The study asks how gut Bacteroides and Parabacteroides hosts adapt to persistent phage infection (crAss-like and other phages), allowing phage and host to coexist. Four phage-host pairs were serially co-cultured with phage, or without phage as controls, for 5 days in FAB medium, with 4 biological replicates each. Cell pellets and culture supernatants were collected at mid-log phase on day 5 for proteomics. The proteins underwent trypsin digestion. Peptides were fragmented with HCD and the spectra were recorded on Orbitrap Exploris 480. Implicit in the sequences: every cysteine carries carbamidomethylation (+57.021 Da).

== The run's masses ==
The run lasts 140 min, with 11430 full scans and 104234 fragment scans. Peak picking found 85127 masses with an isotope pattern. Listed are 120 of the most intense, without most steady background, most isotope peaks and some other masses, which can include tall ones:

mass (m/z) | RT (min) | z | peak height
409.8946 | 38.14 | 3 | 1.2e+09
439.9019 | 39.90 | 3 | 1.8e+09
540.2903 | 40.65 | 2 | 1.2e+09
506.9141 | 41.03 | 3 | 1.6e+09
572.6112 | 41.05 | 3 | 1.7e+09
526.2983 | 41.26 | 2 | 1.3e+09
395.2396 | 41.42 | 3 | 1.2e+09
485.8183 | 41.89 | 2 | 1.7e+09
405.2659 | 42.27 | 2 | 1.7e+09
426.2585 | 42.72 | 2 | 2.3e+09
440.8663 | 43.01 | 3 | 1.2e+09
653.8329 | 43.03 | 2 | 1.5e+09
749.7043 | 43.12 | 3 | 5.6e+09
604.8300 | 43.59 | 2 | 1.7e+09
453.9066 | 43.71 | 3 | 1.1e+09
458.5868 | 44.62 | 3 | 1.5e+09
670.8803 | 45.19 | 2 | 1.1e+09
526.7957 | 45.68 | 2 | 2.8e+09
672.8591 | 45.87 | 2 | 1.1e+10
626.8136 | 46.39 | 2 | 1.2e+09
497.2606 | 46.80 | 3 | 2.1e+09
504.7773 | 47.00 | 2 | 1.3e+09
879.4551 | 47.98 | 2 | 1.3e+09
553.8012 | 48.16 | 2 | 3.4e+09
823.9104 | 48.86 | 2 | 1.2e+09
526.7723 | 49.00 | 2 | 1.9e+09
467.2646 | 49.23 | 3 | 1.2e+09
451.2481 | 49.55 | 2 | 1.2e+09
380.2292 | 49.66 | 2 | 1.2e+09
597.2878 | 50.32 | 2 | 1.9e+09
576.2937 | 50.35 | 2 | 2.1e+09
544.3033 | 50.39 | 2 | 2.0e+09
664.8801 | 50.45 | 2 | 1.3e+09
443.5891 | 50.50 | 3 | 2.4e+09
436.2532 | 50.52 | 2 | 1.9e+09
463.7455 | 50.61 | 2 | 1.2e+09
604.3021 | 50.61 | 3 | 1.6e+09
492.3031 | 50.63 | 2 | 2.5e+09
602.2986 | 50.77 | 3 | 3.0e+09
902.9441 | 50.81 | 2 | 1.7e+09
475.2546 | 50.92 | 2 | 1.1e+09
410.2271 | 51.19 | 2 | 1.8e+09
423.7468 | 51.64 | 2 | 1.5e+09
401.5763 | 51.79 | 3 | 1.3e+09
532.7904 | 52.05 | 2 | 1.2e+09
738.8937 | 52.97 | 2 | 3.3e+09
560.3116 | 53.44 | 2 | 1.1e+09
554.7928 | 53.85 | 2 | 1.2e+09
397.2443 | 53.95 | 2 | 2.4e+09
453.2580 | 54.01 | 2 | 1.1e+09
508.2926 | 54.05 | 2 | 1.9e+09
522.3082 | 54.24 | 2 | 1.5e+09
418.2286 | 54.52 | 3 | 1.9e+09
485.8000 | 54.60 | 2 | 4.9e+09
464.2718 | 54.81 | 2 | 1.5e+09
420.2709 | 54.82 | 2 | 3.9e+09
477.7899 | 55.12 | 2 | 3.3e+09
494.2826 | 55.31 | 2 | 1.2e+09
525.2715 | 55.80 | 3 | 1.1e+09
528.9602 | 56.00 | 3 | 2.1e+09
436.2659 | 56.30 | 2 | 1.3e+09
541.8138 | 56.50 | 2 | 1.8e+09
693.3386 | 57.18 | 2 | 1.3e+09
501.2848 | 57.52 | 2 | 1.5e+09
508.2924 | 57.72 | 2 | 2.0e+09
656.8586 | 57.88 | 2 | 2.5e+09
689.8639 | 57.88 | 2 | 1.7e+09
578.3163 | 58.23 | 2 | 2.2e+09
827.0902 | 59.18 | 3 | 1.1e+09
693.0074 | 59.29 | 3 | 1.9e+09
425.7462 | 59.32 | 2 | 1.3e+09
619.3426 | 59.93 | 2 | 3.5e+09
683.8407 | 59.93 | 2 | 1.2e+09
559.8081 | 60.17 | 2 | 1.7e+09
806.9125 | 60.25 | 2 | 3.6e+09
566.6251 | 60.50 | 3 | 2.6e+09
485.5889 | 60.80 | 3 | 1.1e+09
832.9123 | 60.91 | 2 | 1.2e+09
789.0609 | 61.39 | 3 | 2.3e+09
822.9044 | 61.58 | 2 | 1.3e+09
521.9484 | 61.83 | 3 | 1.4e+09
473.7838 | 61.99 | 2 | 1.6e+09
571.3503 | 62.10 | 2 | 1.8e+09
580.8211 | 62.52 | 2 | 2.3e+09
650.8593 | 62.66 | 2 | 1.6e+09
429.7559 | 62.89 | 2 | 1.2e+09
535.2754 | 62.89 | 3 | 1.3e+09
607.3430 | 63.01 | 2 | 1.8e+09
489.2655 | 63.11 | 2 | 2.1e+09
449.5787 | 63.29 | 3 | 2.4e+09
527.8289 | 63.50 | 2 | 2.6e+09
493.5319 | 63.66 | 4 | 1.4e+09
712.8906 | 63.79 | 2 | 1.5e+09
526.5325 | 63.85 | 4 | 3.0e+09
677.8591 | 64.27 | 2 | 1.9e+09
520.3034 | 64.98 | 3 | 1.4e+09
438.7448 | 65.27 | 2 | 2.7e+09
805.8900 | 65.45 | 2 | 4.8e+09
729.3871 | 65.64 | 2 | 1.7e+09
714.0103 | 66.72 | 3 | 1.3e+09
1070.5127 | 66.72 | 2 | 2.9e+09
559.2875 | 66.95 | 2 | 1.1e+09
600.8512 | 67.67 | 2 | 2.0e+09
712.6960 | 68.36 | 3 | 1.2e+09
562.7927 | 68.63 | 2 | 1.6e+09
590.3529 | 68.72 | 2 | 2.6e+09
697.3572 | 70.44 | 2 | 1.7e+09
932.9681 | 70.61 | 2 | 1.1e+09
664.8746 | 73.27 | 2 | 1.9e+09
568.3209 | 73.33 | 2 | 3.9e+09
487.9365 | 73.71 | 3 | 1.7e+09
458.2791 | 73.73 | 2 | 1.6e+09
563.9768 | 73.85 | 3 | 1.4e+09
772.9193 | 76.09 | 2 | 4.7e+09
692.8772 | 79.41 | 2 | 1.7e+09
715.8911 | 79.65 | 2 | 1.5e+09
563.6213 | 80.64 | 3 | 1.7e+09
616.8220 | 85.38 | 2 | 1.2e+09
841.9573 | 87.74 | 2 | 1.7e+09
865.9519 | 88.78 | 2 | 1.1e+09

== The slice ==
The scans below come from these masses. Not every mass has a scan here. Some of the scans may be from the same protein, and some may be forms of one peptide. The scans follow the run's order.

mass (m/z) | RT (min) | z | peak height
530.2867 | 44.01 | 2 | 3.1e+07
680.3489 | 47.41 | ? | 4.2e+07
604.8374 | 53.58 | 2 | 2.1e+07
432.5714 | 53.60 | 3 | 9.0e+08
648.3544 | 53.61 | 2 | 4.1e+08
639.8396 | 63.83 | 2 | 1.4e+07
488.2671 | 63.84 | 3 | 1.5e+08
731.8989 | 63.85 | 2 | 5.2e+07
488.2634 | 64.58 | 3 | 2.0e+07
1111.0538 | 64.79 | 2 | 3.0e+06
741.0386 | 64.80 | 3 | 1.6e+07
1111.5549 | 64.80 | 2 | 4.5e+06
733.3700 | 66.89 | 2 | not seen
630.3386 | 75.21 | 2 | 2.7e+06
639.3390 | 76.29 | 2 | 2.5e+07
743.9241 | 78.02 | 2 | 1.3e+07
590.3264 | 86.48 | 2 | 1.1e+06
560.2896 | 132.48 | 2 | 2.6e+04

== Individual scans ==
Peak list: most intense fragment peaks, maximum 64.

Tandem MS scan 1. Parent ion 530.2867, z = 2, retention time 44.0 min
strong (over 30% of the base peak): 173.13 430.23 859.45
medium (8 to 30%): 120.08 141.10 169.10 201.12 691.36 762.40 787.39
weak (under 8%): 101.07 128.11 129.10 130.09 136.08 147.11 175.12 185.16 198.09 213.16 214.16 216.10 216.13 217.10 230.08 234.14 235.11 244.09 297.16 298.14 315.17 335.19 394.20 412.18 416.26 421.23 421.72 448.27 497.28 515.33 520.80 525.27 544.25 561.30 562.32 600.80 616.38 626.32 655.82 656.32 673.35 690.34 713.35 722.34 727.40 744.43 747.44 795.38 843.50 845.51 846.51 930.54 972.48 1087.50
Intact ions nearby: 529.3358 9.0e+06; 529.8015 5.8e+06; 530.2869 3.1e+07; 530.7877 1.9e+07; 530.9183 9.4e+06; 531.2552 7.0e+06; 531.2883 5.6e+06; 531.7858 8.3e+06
Identified fragments:
ion	m/z
y1	147.11
y2	234.14
y3	335.19
y4	448.27
y5	562.32
y6	691.36
y7	762.40
y8	859.45
y8^2	430.23
b2	201.12
y1-H2O	129.10
y1-NH3	130.09
y2-H2O	216.13
y6-H2O	673.35
y8-H2O^2	421.23
a2	173.13
internal PA-CO	141.10
internal PA	169.10
internal EN	244.09
internal PAE	298.14
internal PAEN	412.18
internal PAENI	525.27
internal PAENIT	626.32
Ranking: {"SIPAENITSK": 0.99}
Likely also present: QSVQTVGAIR/2 at m/z 529.80, with y1 175.12, b2 216.10, b3 315.17, y4 416.26, y5 515.33, y6 616.38, y7 744.43, y8 843.50, y9 930.54

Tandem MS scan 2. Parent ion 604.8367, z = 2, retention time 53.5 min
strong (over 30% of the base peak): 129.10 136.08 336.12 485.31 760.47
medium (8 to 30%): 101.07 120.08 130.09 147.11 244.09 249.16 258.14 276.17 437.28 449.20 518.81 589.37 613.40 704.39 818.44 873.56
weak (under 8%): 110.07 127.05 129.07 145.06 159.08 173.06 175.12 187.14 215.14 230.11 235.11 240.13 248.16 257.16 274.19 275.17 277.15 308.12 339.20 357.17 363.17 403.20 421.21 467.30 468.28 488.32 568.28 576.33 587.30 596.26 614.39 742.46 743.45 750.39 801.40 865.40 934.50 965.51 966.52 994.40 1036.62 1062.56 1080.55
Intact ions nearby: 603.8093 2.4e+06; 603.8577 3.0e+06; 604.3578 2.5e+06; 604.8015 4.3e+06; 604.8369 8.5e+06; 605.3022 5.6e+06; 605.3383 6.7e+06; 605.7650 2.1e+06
Identified fragments:
ion	m/z
y1	147.11
y2	275.17
y4	485.31
y5	613.40
y6	760.47
y7	873.56
y7^2	437.28
y8	1036.62
y8^2	518.81
y9^2	576.33
b2	173.06
b3	336.12
b4	449.20
b8	934.50
b9	1062.56
y1-H2O	129.10
y1-NH3	130.09
y2-H2O	257.16
y2-NH3	258.14
y4-H2O	467.30
y4-NH3	468.28
a2	145.06
a3	308.12
a4	421.21
internal FK	276.17
immonium Q	101.07
immonium F	120.08
immonium Y	136.08
Ranking: {"GDYIFKPIQK": 0.99}

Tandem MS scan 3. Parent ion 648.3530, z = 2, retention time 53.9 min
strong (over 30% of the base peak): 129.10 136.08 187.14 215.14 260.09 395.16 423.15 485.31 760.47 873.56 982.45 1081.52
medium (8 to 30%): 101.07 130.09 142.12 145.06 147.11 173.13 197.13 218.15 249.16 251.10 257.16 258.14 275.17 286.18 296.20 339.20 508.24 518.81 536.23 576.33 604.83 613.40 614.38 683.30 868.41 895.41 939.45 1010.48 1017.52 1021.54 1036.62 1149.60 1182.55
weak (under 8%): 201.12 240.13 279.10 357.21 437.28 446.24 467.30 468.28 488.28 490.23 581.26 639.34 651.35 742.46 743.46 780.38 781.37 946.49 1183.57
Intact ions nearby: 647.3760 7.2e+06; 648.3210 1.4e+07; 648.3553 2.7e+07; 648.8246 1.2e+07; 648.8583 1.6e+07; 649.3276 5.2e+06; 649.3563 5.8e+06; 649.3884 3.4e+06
Relative to scan 2, this peptide measures about 87.03 Da heavier. The two peak together, so the shorter may have broken off the longer in the ion source. Recurring here: scan 2's y4, y5, y6, y7, y7^2, y8, y8^2 and y9^2. Moved by the same mass: scan 2's b2 to 260.09 (b3 here), b3 to 423.15 (b4 here), b4 to 536.23 (b5 here), b8 to 1021.54 (b9 here), b9 to 1149.60 (b10 here).
Identified fragments:
ion	m/z
y1	147.11
y2	275.17
y4	485.31
y5	613.40
y6	760.47
y7	873.56
y7^2	437.28
y8	1036.62
y8^2	518.81
y9^2	576.33
y10^2	604.83
b2	145.06
b3	260.09
b4	423.15
b5	536.23
b6	683.30
b9	1021.54
b10	1149.60
y1-H2O	129.10
y1-NH3	130.09
y2-H2O	257.16
y2-NH3	258.14
y4-H2O	467.30
y4-NH3	468.28
a4	395.16
a5	508.24
internal DY-CO	251.10
internal DY	279.10
internal PIQ	339.20
immonium Q	101.07
immonium Y	136.08
Ranking: {"SGDYIFKPIQK": 0.99}
Likely also present: LTVSDEYNGVKA/2 at m/z 648.33, with b2 215.14, y2 218.15, y5 488.28, y6 651.35, y7 780.38, y8 895.41, y9 982.45, y10 1081.52

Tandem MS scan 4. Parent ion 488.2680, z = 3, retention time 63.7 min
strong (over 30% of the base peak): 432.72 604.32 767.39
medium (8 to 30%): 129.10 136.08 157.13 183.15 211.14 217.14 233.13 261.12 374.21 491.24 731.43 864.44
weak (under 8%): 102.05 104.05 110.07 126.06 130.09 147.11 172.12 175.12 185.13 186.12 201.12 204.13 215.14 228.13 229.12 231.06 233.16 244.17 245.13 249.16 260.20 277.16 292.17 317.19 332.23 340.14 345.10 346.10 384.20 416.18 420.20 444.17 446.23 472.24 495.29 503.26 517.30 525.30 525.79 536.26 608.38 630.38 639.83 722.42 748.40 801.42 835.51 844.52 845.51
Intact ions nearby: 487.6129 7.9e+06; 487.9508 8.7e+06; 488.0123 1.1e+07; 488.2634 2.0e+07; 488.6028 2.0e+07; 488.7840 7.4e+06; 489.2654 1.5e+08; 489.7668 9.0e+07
Identified fragments:
ion	m/z
y1	147.11
y2	204.13
y3	332.23
y4	495.29
y5	608.38
y6	722.42
y7	835.51
b2	185.13
y1-H2O	129.10
y1-NH3	130.09
y2-H2O	186.12
a2	157.13
immonium Y	136.08
Ranking: {"AIDDNVLNIYKGK": 0.90}
Likely also present: LPYLANMR/2 at m/z 489.27, with y1 175.12, b2 211.14, b3 374.21, y3 420.20, y4 491.24, y5 604.32, y6 767.39, y7 864.44

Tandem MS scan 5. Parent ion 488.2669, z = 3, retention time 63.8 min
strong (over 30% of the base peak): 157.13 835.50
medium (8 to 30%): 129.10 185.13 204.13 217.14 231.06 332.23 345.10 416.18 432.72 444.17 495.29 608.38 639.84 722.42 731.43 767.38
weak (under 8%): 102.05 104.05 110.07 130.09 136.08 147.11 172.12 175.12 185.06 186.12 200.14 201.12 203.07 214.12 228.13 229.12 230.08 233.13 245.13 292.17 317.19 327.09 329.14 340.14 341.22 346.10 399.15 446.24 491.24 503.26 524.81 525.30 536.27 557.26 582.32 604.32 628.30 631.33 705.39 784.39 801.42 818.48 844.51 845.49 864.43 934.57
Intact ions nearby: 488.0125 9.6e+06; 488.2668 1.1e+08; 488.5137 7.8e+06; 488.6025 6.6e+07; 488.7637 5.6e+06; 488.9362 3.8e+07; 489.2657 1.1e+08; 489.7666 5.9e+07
The same precursor as scan 4 and at about the same time. The peaks in common include scan 4's b2, y1, y2, y3, y4, y5, y6 and y7.
Identified fragments:
ion	m/z
y1	147.11
y2	204.13
y3	332.23
y4	495.29
y5	608.38
y6	722.42
y7	835.50
y8	934.57
y9^2	524.81
y10^2	582.32
y11^2	639.84
b2	185.13
b6	628.30
y1-H2O	129.10
y1-NH3	130.09
y2-H2O	186.12
y6-NH3	705.39
y7-NH3	818.48
a2	157.13
internal LN-CO	200.14
internal ID-CO	201.12
internal DD-CO	203.07
internal NV	214.12
internal LN	228.13
internal ID	229.12
internal DN	230.08
internal DD	231.06
internal YK	292.17
internal DNV	329.14
internal LNI	341.22
internal DDN	345.10
internal DDNV	444.17
immonium Y	136.08
Ranking: {"AIDDNVLNIYKGK": 0.99}
Likely also present: AMHPVLEELKGQIGEAAR/4 at m/z 488.01, with y1 175.12, y3 317.19, b3 340.14, y4 446.24, y5 503.26, b5 536.27, y8 801.42

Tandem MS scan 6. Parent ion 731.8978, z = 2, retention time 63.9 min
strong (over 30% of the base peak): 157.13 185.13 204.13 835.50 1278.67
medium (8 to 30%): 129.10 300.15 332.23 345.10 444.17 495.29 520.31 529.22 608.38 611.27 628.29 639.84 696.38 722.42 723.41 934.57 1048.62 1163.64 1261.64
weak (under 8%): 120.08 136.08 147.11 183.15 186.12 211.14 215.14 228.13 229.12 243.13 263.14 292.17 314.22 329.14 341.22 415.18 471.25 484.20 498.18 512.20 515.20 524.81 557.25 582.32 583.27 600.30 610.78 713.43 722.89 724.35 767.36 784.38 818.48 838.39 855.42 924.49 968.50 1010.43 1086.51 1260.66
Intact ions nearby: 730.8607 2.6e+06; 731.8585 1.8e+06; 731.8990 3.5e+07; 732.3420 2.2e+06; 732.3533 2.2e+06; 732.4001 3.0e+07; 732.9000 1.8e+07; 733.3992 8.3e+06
The same neutral mass as scan 4, at another charge and at about the same time. Recurring here: that scan's b2, y1, y2, y3, y4, y5, y6 and y7.
Identified fragments:
ion	m/z
y1	147.11
y2	204.13
y3	332.23
y4	495.29
y5	608.38
y6	722.42
y7	835.50
y8	934.57
y9	1048.62
y9^2	524.81
y10	1163.64
y10^2	582.32
y11	1278.67
y11^2	639.84
y12^2	696.38
b2	185.13
b3	300.15
b4	415.18
b5	529.22
b6	628.29
b8	855.42
b9	968.50
y1-H2O	129.10
y2-H2O	186.12
y3-H2O	314.22
y7-NH3	818.48
y11-H2O	1260.66
y11-NH3	1261.64
b5-NH3	512.20
b6-NH3	611.27
b7-NH3	724.35
b8-NH3	838.39
a2	157.13
a6	600.30
p-H2O^2	722.89
internal LN	228.13
internal ID	229.12
internal YK	292.17
internal DNV	329.14
internal LNI	341.22
internal DDN	345.10
internal DDNV	444.17
immonium Y	136.08
Ranking: {"AIDDNVLNIYKGK": 0.99}

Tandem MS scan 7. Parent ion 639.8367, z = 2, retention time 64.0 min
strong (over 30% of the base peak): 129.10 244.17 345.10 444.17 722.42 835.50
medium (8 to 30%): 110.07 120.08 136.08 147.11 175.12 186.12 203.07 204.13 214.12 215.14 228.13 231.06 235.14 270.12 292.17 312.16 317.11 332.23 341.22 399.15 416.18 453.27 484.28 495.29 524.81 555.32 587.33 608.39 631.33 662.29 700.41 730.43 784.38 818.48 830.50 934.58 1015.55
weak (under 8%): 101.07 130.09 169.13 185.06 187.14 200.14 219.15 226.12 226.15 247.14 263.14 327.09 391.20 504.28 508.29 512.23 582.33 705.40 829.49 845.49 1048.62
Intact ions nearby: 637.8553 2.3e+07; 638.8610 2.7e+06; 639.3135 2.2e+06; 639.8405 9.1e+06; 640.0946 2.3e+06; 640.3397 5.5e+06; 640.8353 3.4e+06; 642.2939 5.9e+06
Against scan 5, this peptide measures about 184.12 Da lighter. The two peak together, so the shorter may have broken off the longer in the ion source. Shared peaks include scan 5's y2, y3, y4, y6, y7, y8, y9^2 and y10^2. Shifted by that mass: that scan's b6 to 444.17 (b4 here).
Identified fragments:
ion	m/z
y1	147.11
y2	204.13
y3	332.23
y4	495.29
y6	722.42
y7	835.50
y8	934.58
y9	1048.62
y9^2	524.81
y10^2	582.33
b2	231.06
b3	345.10
b4	444.17
b7	784.38
y1-H2O	129.10
y1-NH3	130.09
y2-H2O	186.12
y6-NH3	705.40
y7-NH3	818.48
b3-H2O	327.09
a2	203.07
a3	317.11
a4	416.18
p-NH3^2	631.33
internal LN-CO	200.14
internal NV	214.12
internal LN	228.13
internal YK	292.17
internal LNI	341.22
internal NIY	391.20
internal LNIY	504.28
immonium Y	136.08
Ranking: {"DDNVLNIYKGK": 0.99}

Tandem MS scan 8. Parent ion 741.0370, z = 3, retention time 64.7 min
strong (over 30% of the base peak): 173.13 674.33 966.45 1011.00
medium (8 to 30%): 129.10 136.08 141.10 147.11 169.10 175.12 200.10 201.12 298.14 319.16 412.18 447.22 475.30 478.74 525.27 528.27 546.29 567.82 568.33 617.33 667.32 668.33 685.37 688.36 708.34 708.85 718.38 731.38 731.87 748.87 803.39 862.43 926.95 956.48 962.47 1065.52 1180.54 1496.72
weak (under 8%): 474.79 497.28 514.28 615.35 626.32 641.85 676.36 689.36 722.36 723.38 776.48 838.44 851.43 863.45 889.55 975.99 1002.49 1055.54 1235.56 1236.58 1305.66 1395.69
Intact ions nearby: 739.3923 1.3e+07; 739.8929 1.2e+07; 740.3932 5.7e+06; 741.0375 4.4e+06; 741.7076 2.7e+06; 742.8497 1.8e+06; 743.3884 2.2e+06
Relative to scan 1, this peptide measures about 1161.53 Da heavier. Shared peaks include that scan's b2 and y1. Moved by the same mass, divided by the ion's charge: scan 1's y3 to 1496.72 (y14 here), y8^2 to 1011.00 (y19^2 here).
Identified fragments:
ion	m/z
y1	147.11
y3	319.16
y4	447.22
y5	546.29
y6	617.33
y7	688.36
y8	803.39
y9	966.45
y10	1065.52
y11	1180.54
y14	1496.72
y14^2	748.87
y16^2	862.43
y17^2	926.95
y18^2	962.47
y19^2	1011.00
y19^3	674.33
b2	201.12
y1-H2O	129.10
y19-NH3^2	1002.49
a2	173.13
internal PA-CO	141.10
internal PA	169.10
internal PAE	298.14
internal PAEN	412.18
internal PAENI	525.27
internal PAENIT	626.32
immonium Y	136.08
Ranking: {"SIPAENITSKDVYDAAVQGDK": 0.99}

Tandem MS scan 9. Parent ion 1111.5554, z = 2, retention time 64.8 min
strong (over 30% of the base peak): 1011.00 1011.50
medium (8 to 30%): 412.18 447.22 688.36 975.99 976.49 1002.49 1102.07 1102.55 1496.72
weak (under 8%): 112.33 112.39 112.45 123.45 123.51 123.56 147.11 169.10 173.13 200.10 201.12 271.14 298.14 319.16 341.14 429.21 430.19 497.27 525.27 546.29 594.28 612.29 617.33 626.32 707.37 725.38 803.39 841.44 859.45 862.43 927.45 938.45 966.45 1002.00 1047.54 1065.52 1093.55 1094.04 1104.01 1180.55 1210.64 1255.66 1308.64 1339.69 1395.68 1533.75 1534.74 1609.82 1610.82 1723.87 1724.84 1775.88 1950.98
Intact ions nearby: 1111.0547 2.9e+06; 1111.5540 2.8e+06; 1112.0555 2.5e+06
Identified fragments:
ion	m/z
y1	147.11
y3	319.16
y4	447.22
y5	546.29
y6	617.33
y7	688.36
y8	803.39
y9	966.45
y10	1065.52
y11	1180.55
y12	1308.64
y13	1395.68
y14	1496.72
y15	1609.82
y16^2	862.43
y19^2	1011.00
b2	201.12
b6	612.29
b7	725.38
b12	1255.66
b14	1533.75
y4-H2O	429.21
y4-NH3	430.19
y19-H2O^2	1002.00
y19-NH3^2	1002.49
b6-H2O	594.28
b7-H2O	707.37
a2	173.13
internal PA	169.10
internal PAE	298.14
internal PAEN	412.18
internal PAENI	525.27
internal PAENIT	626.32
y19^2 13C	1011.50
b14 13C	1534.74
y15 13C	1610.82
Ranking: {"SIPAENITSKDVYDAAVQGDK picked at isotope +1": 0.99}

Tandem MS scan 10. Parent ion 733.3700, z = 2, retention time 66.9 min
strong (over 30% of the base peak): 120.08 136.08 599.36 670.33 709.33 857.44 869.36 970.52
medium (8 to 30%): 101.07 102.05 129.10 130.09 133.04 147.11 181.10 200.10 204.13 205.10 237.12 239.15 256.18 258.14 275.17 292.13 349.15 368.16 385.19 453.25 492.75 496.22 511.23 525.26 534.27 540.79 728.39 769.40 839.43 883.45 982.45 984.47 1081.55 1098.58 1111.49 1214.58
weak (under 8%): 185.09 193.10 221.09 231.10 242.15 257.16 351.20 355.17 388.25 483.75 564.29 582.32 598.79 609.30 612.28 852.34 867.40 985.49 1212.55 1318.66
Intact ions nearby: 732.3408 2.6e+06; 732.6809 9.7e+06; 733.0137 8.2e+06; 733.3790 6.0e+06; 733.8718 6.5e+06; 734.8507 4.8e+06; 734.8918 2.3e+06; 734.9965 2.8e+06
Identified fragments:
ion	m/z
y1	147.11
y2	275.17
y3	388.25
y5	599.36
y6	728.39
y7	857.44
y8	970.52
y9	1098.58
y11	1318.66
b2	205.10
b3	368.16
b4	496.22
b5	609.30
y1-H2O	129.10
y1-NH3	130.09
y2-H2O	257.16
y2-NH3	258.14
y5-NH3	582.32
y7-H2O	839.43
y9-NH3	1081.55
y9-H2O^2	540.79
internal GY-CO	193.10
internal GY	221.09
internal QL	242.15
internal YQ	292.13
internal GYQ	349.15
internal PNIQ	453.25
immonium Q	101.07
immonium E	102.05
immonium F	120.08
immonium Y	136.08
Ranking: {"FGYQLEEPNIQK": 0.99}
Likely also present: VRPAMDVNTTEICPTCFGK/3 at m/z 732.68, with y2 204.13, b2 256.18, y3 351.20, y4 511.23, y5 612.28, b6 670.33, y6 709.33, b7 769.40, y7 869.36, b8 883.45, y8 982.45, y9 1111.49, b11 1214.58

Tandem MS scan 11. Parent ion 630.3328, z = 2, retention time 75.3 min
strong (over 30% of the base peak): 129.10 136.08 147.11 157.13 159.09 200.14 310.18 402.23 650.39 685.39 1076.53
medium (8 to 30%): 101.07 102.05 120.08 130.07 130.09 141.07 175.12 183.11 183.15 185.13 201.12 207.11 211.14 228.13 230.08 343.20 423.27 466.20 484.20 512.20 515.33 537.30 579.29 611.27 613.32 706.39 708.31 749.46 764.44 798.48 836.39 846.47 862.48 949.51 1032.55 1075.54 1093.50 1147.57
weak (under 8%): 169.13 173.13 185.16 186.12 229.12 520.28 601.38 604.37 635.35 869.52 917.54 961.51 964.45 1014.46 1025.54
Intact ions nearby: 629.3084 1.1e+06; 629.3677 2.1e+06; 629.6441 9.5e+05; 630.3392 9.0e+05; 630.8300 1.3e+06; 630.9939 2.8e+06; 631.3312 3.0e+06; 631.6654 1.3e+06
Against scan 6, the neutral mass is about 203.13 Da lighter. The peaks in common include scan 6's b2 and y1. Moved by the same mass: scan 6's y11 to 1075.54 (y9 here).
Identified fragments:
ion	m/z
y1	147.11
y2	310.18
y3	423.27
y4	537.30
y5	650.39
y9	1075.54
b2	185.13
y1-H2O	129.10
y1-NH3	130.09
y4-NH3	520.28
y7-NH3	846.47
a2	157.13
immonium Y	136.08
Ranking: {"AID[Dehydrated]DNVLNIYK": 0.60, "AIDD[Dehydrated]NVLNIYK": 0.30}

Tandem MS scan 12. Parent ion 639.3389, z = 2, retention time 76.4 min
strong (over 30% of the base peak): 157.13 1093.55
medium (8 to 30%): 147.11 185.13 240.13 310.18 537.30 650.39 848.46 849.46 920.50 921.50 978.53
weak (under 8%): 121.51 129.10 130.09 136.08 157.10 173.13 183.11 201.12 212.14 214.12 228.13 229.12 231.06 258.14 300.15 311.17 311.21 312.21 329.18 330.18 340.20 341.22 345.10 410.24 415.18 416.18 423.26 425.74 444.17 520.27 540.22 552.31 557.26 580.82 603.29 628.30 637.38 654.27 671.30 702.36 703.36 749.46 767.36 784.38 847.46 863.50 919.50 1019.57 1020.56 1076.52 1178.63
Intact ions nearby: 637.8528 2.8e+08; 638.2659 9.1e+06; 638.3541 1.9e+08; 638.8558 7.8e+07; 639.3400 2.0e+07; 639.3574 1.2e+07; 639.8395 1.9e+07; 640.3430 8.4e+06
Relative to scan 5, this peptide measures about 185.12 Da lighter. Shared peaks include that scan's b2, b6 and y1. Moved by the same mass: scan 5's y4 to 310.18 (y2 here), y5 to 423.26 (y3 here), y6 to 537.30 (y4 here), y7 to 650.39 (y5 here), y8 to 749.46 (y6 here).
Identified fragments:
ion	m/z
y1	147.11
y2	310.18
y3	423.26
y4	537.30
y5	650.39
y6	749.46
y7	863.50
y8	978.53
y9	1093.55
b2	185.13
b3	300.15
b4	415.18
b6	628.30
y1-H2O	129.10
y1-NH3	130.09
y4-NH3	520.27
y9-NH3	1076.52
a2	157.13
internal ID-CO	201.12
internal NV	214.12
internal LN	228.13
internal ID	229.12
internal DD	231.06
internal DDN	345.10
internal DDNV	444.17
immonium Y	136.08
Ranking: {"AIDDNVLNIYK": 0.99}

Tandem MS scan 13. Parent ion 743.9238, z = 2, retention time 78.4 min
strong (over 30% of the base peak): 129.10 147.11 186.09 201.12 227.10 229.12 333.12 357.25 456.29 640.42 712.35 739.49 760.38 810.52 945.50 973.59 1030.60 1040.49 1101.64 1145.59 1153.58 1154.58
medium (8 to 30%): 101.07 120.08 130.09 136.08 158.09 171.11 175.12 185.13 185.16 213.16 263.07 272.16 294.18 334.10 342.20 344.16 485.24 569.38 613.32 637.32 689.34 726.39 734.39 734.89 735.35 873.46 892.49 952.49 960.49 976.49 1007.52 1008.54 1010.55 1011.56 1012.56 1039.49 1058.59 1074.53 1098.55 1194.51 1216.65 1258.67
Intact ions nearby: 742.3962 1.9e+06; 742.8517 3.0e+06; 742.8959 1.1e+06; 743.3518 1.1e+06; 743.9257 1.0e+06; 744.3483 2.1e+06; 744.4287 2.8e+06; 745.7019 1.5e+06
Identified fragments:
ion	m/z
y1	175.12
y4	456.29
y5	569.38
y6	640.42
y7	739.49
y8	810.52
y9	973.59
y10	1030.60
y11	1101.64
b2	171.11
y1-NH3	158.09
internal GSQA	344.16
immonium Q	101.07
immonium Y	136.08
Ranking: {"IGSQAGYAVAIPLAR": 0.99}
Likely also present: M[Oxidation]DAFDAIREEFK/2 at m/z 744.35, with y1 147.11, b2 263.07, y2 294.18, y7 892.49, y8 1007.52, y9 1154.58, b10 1194.51

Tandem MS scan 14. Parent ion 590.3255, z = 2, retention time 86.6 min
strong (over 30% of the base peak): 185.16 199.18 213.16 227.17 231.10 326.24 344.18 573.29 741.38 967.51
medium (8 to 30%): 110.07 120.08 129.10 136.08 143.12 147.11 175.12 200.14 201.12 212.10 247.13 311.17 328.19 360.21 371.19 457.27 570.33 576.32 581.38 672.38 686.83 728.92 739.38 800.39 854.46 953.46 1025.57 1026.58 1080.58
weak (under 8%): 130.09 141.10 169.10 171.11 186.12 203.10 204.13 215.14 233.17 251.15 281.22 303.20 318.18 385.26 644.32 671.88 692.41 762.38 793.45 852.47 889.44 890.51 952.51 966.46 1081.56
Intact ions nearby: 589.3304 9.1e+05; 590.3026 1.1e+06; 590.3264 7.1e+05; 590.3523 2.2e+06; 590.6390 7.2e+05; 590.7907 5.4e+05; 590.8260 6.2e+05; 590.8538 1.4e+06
Identified fragments:
ion	m/z
y1	147.11
y2	204.13
y3	303.20
y5	576.32
y6	739.38
y7	852.47
y8	967.51
y9	1080.58
b2	213.16
b3	328.19
y1-H2O	129.10
y1-NH3	130.09
y2-H2O	186.12
a2	185.16
immonium Y	136.08
Ranking: {"VLDLYCIVGK": 0.99}
Likely also present: VLILPAPAEEK/2 at m/z 590.35, with b3 326.24, y5 573.29, y6 644.32, y7 741.38, y8 854.46

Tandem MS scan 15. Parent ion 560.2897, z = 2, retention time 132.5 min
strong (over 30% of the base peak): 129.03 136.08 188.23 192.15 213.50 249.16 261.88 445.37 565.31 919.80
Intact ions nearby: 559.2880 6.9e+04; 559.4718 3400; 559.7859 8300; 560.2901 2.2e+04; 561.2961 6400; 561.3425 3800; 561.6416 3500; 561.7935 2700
Identified fragments:
ion	m/z
y5	565.31
Ranking: {"LEPNTM[Oxidation]ASLK": 0.60}

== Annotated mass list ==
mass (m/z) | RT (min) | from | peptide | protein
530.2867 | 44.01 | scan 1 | SIPAENITSK | ROK family protein (A0A3E4KXF6)
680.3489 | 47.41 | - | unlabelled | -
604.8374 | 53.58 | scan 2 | GDYIFKPIQK | ROK family protein (A0A3E4KXF6)
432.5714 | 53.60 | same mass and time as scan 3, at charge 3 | SGDYIFKPIQK | ROK family protein (A0A3E4KXF6)
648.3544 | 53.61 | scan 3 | SGDYIFKPIQK | ROK family protein (A0A3E4KXF6)
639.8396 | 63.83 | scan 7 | DDNVLNIYKGK | ROK family protein (A0A3E4KXF6)
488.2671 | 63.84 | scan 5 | AIDDNVLNIYKGK | ROK family protein (A0A3E4KXF6)
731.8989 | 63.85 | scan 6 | AIDDNVLNIYKGK | ROK family protein (A0A3E4KXF6)
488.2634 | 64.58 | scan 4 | AIDDNVLNIYKGK | ROK family protein (A0A3E4KXF6)
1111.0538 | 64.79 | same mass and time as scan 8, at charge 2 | SIPAENITSKDVYDAAVQGDK | ROK family protein (A0A3E4KXF6)
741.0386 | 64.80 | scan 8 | SIPAENITSKDVYDAAVQGDK | ROK family protein (A0A3E4KXF6)
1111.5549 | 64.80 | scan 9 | SIPAENITSKDVYDAAVQGDK picked at isotope +1 | ROK family protein (A0A3E4KXF6)
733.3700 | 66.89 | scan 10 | FGYQLEEPNIQK | Lysosomal dipeptide transporter MFSD1 (A0A415MYQ1)
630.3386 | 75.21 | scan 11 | AID[Dehydrated]DNVLNIYK (site uncertain) | ROK family protein (A0A3E4KXF6)
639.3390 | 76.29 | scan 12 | AIDDNVLNIYK | ROK family protein (A0A3E4KXF6)
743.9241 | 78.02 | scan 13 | IGSQAGYAVAIPLAR | Lysosomal dipeptide transporter MFSD1 (A0A415MYQ1)
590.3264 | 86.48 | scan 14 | VLDLYCIVGK | Lysosomal dipeptide transporter MFSD1 (A0A415MYQ1)
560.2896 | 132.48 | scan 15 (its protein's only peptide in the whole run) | LEPNTM[Oxidation]ASLK (uncertain) | Fec operon regulator FecR (A0A6N2R0J2), if the peptide is right (rests on one peptide)

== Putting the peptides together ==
- Scans 1, 2, 3, 4, 5, 6, 7, 8, 9, 11 and 12: 7 peptides of ROK family protein (DWX27_13795, A0A3E4KXF6, Bacteroides intestinalis). These scans cover residues 216-236 and 274-297 of its 326 residues.
- Scans 10, 13 and 14: 3 peptides of Lysosomal dipeptide transporter MFSD1 (DW712_02760, A0A415MYQ1, Bacteroides intestinalis). These scans cover residues 176-190, 405-414 and 452-463 of its 463 residues.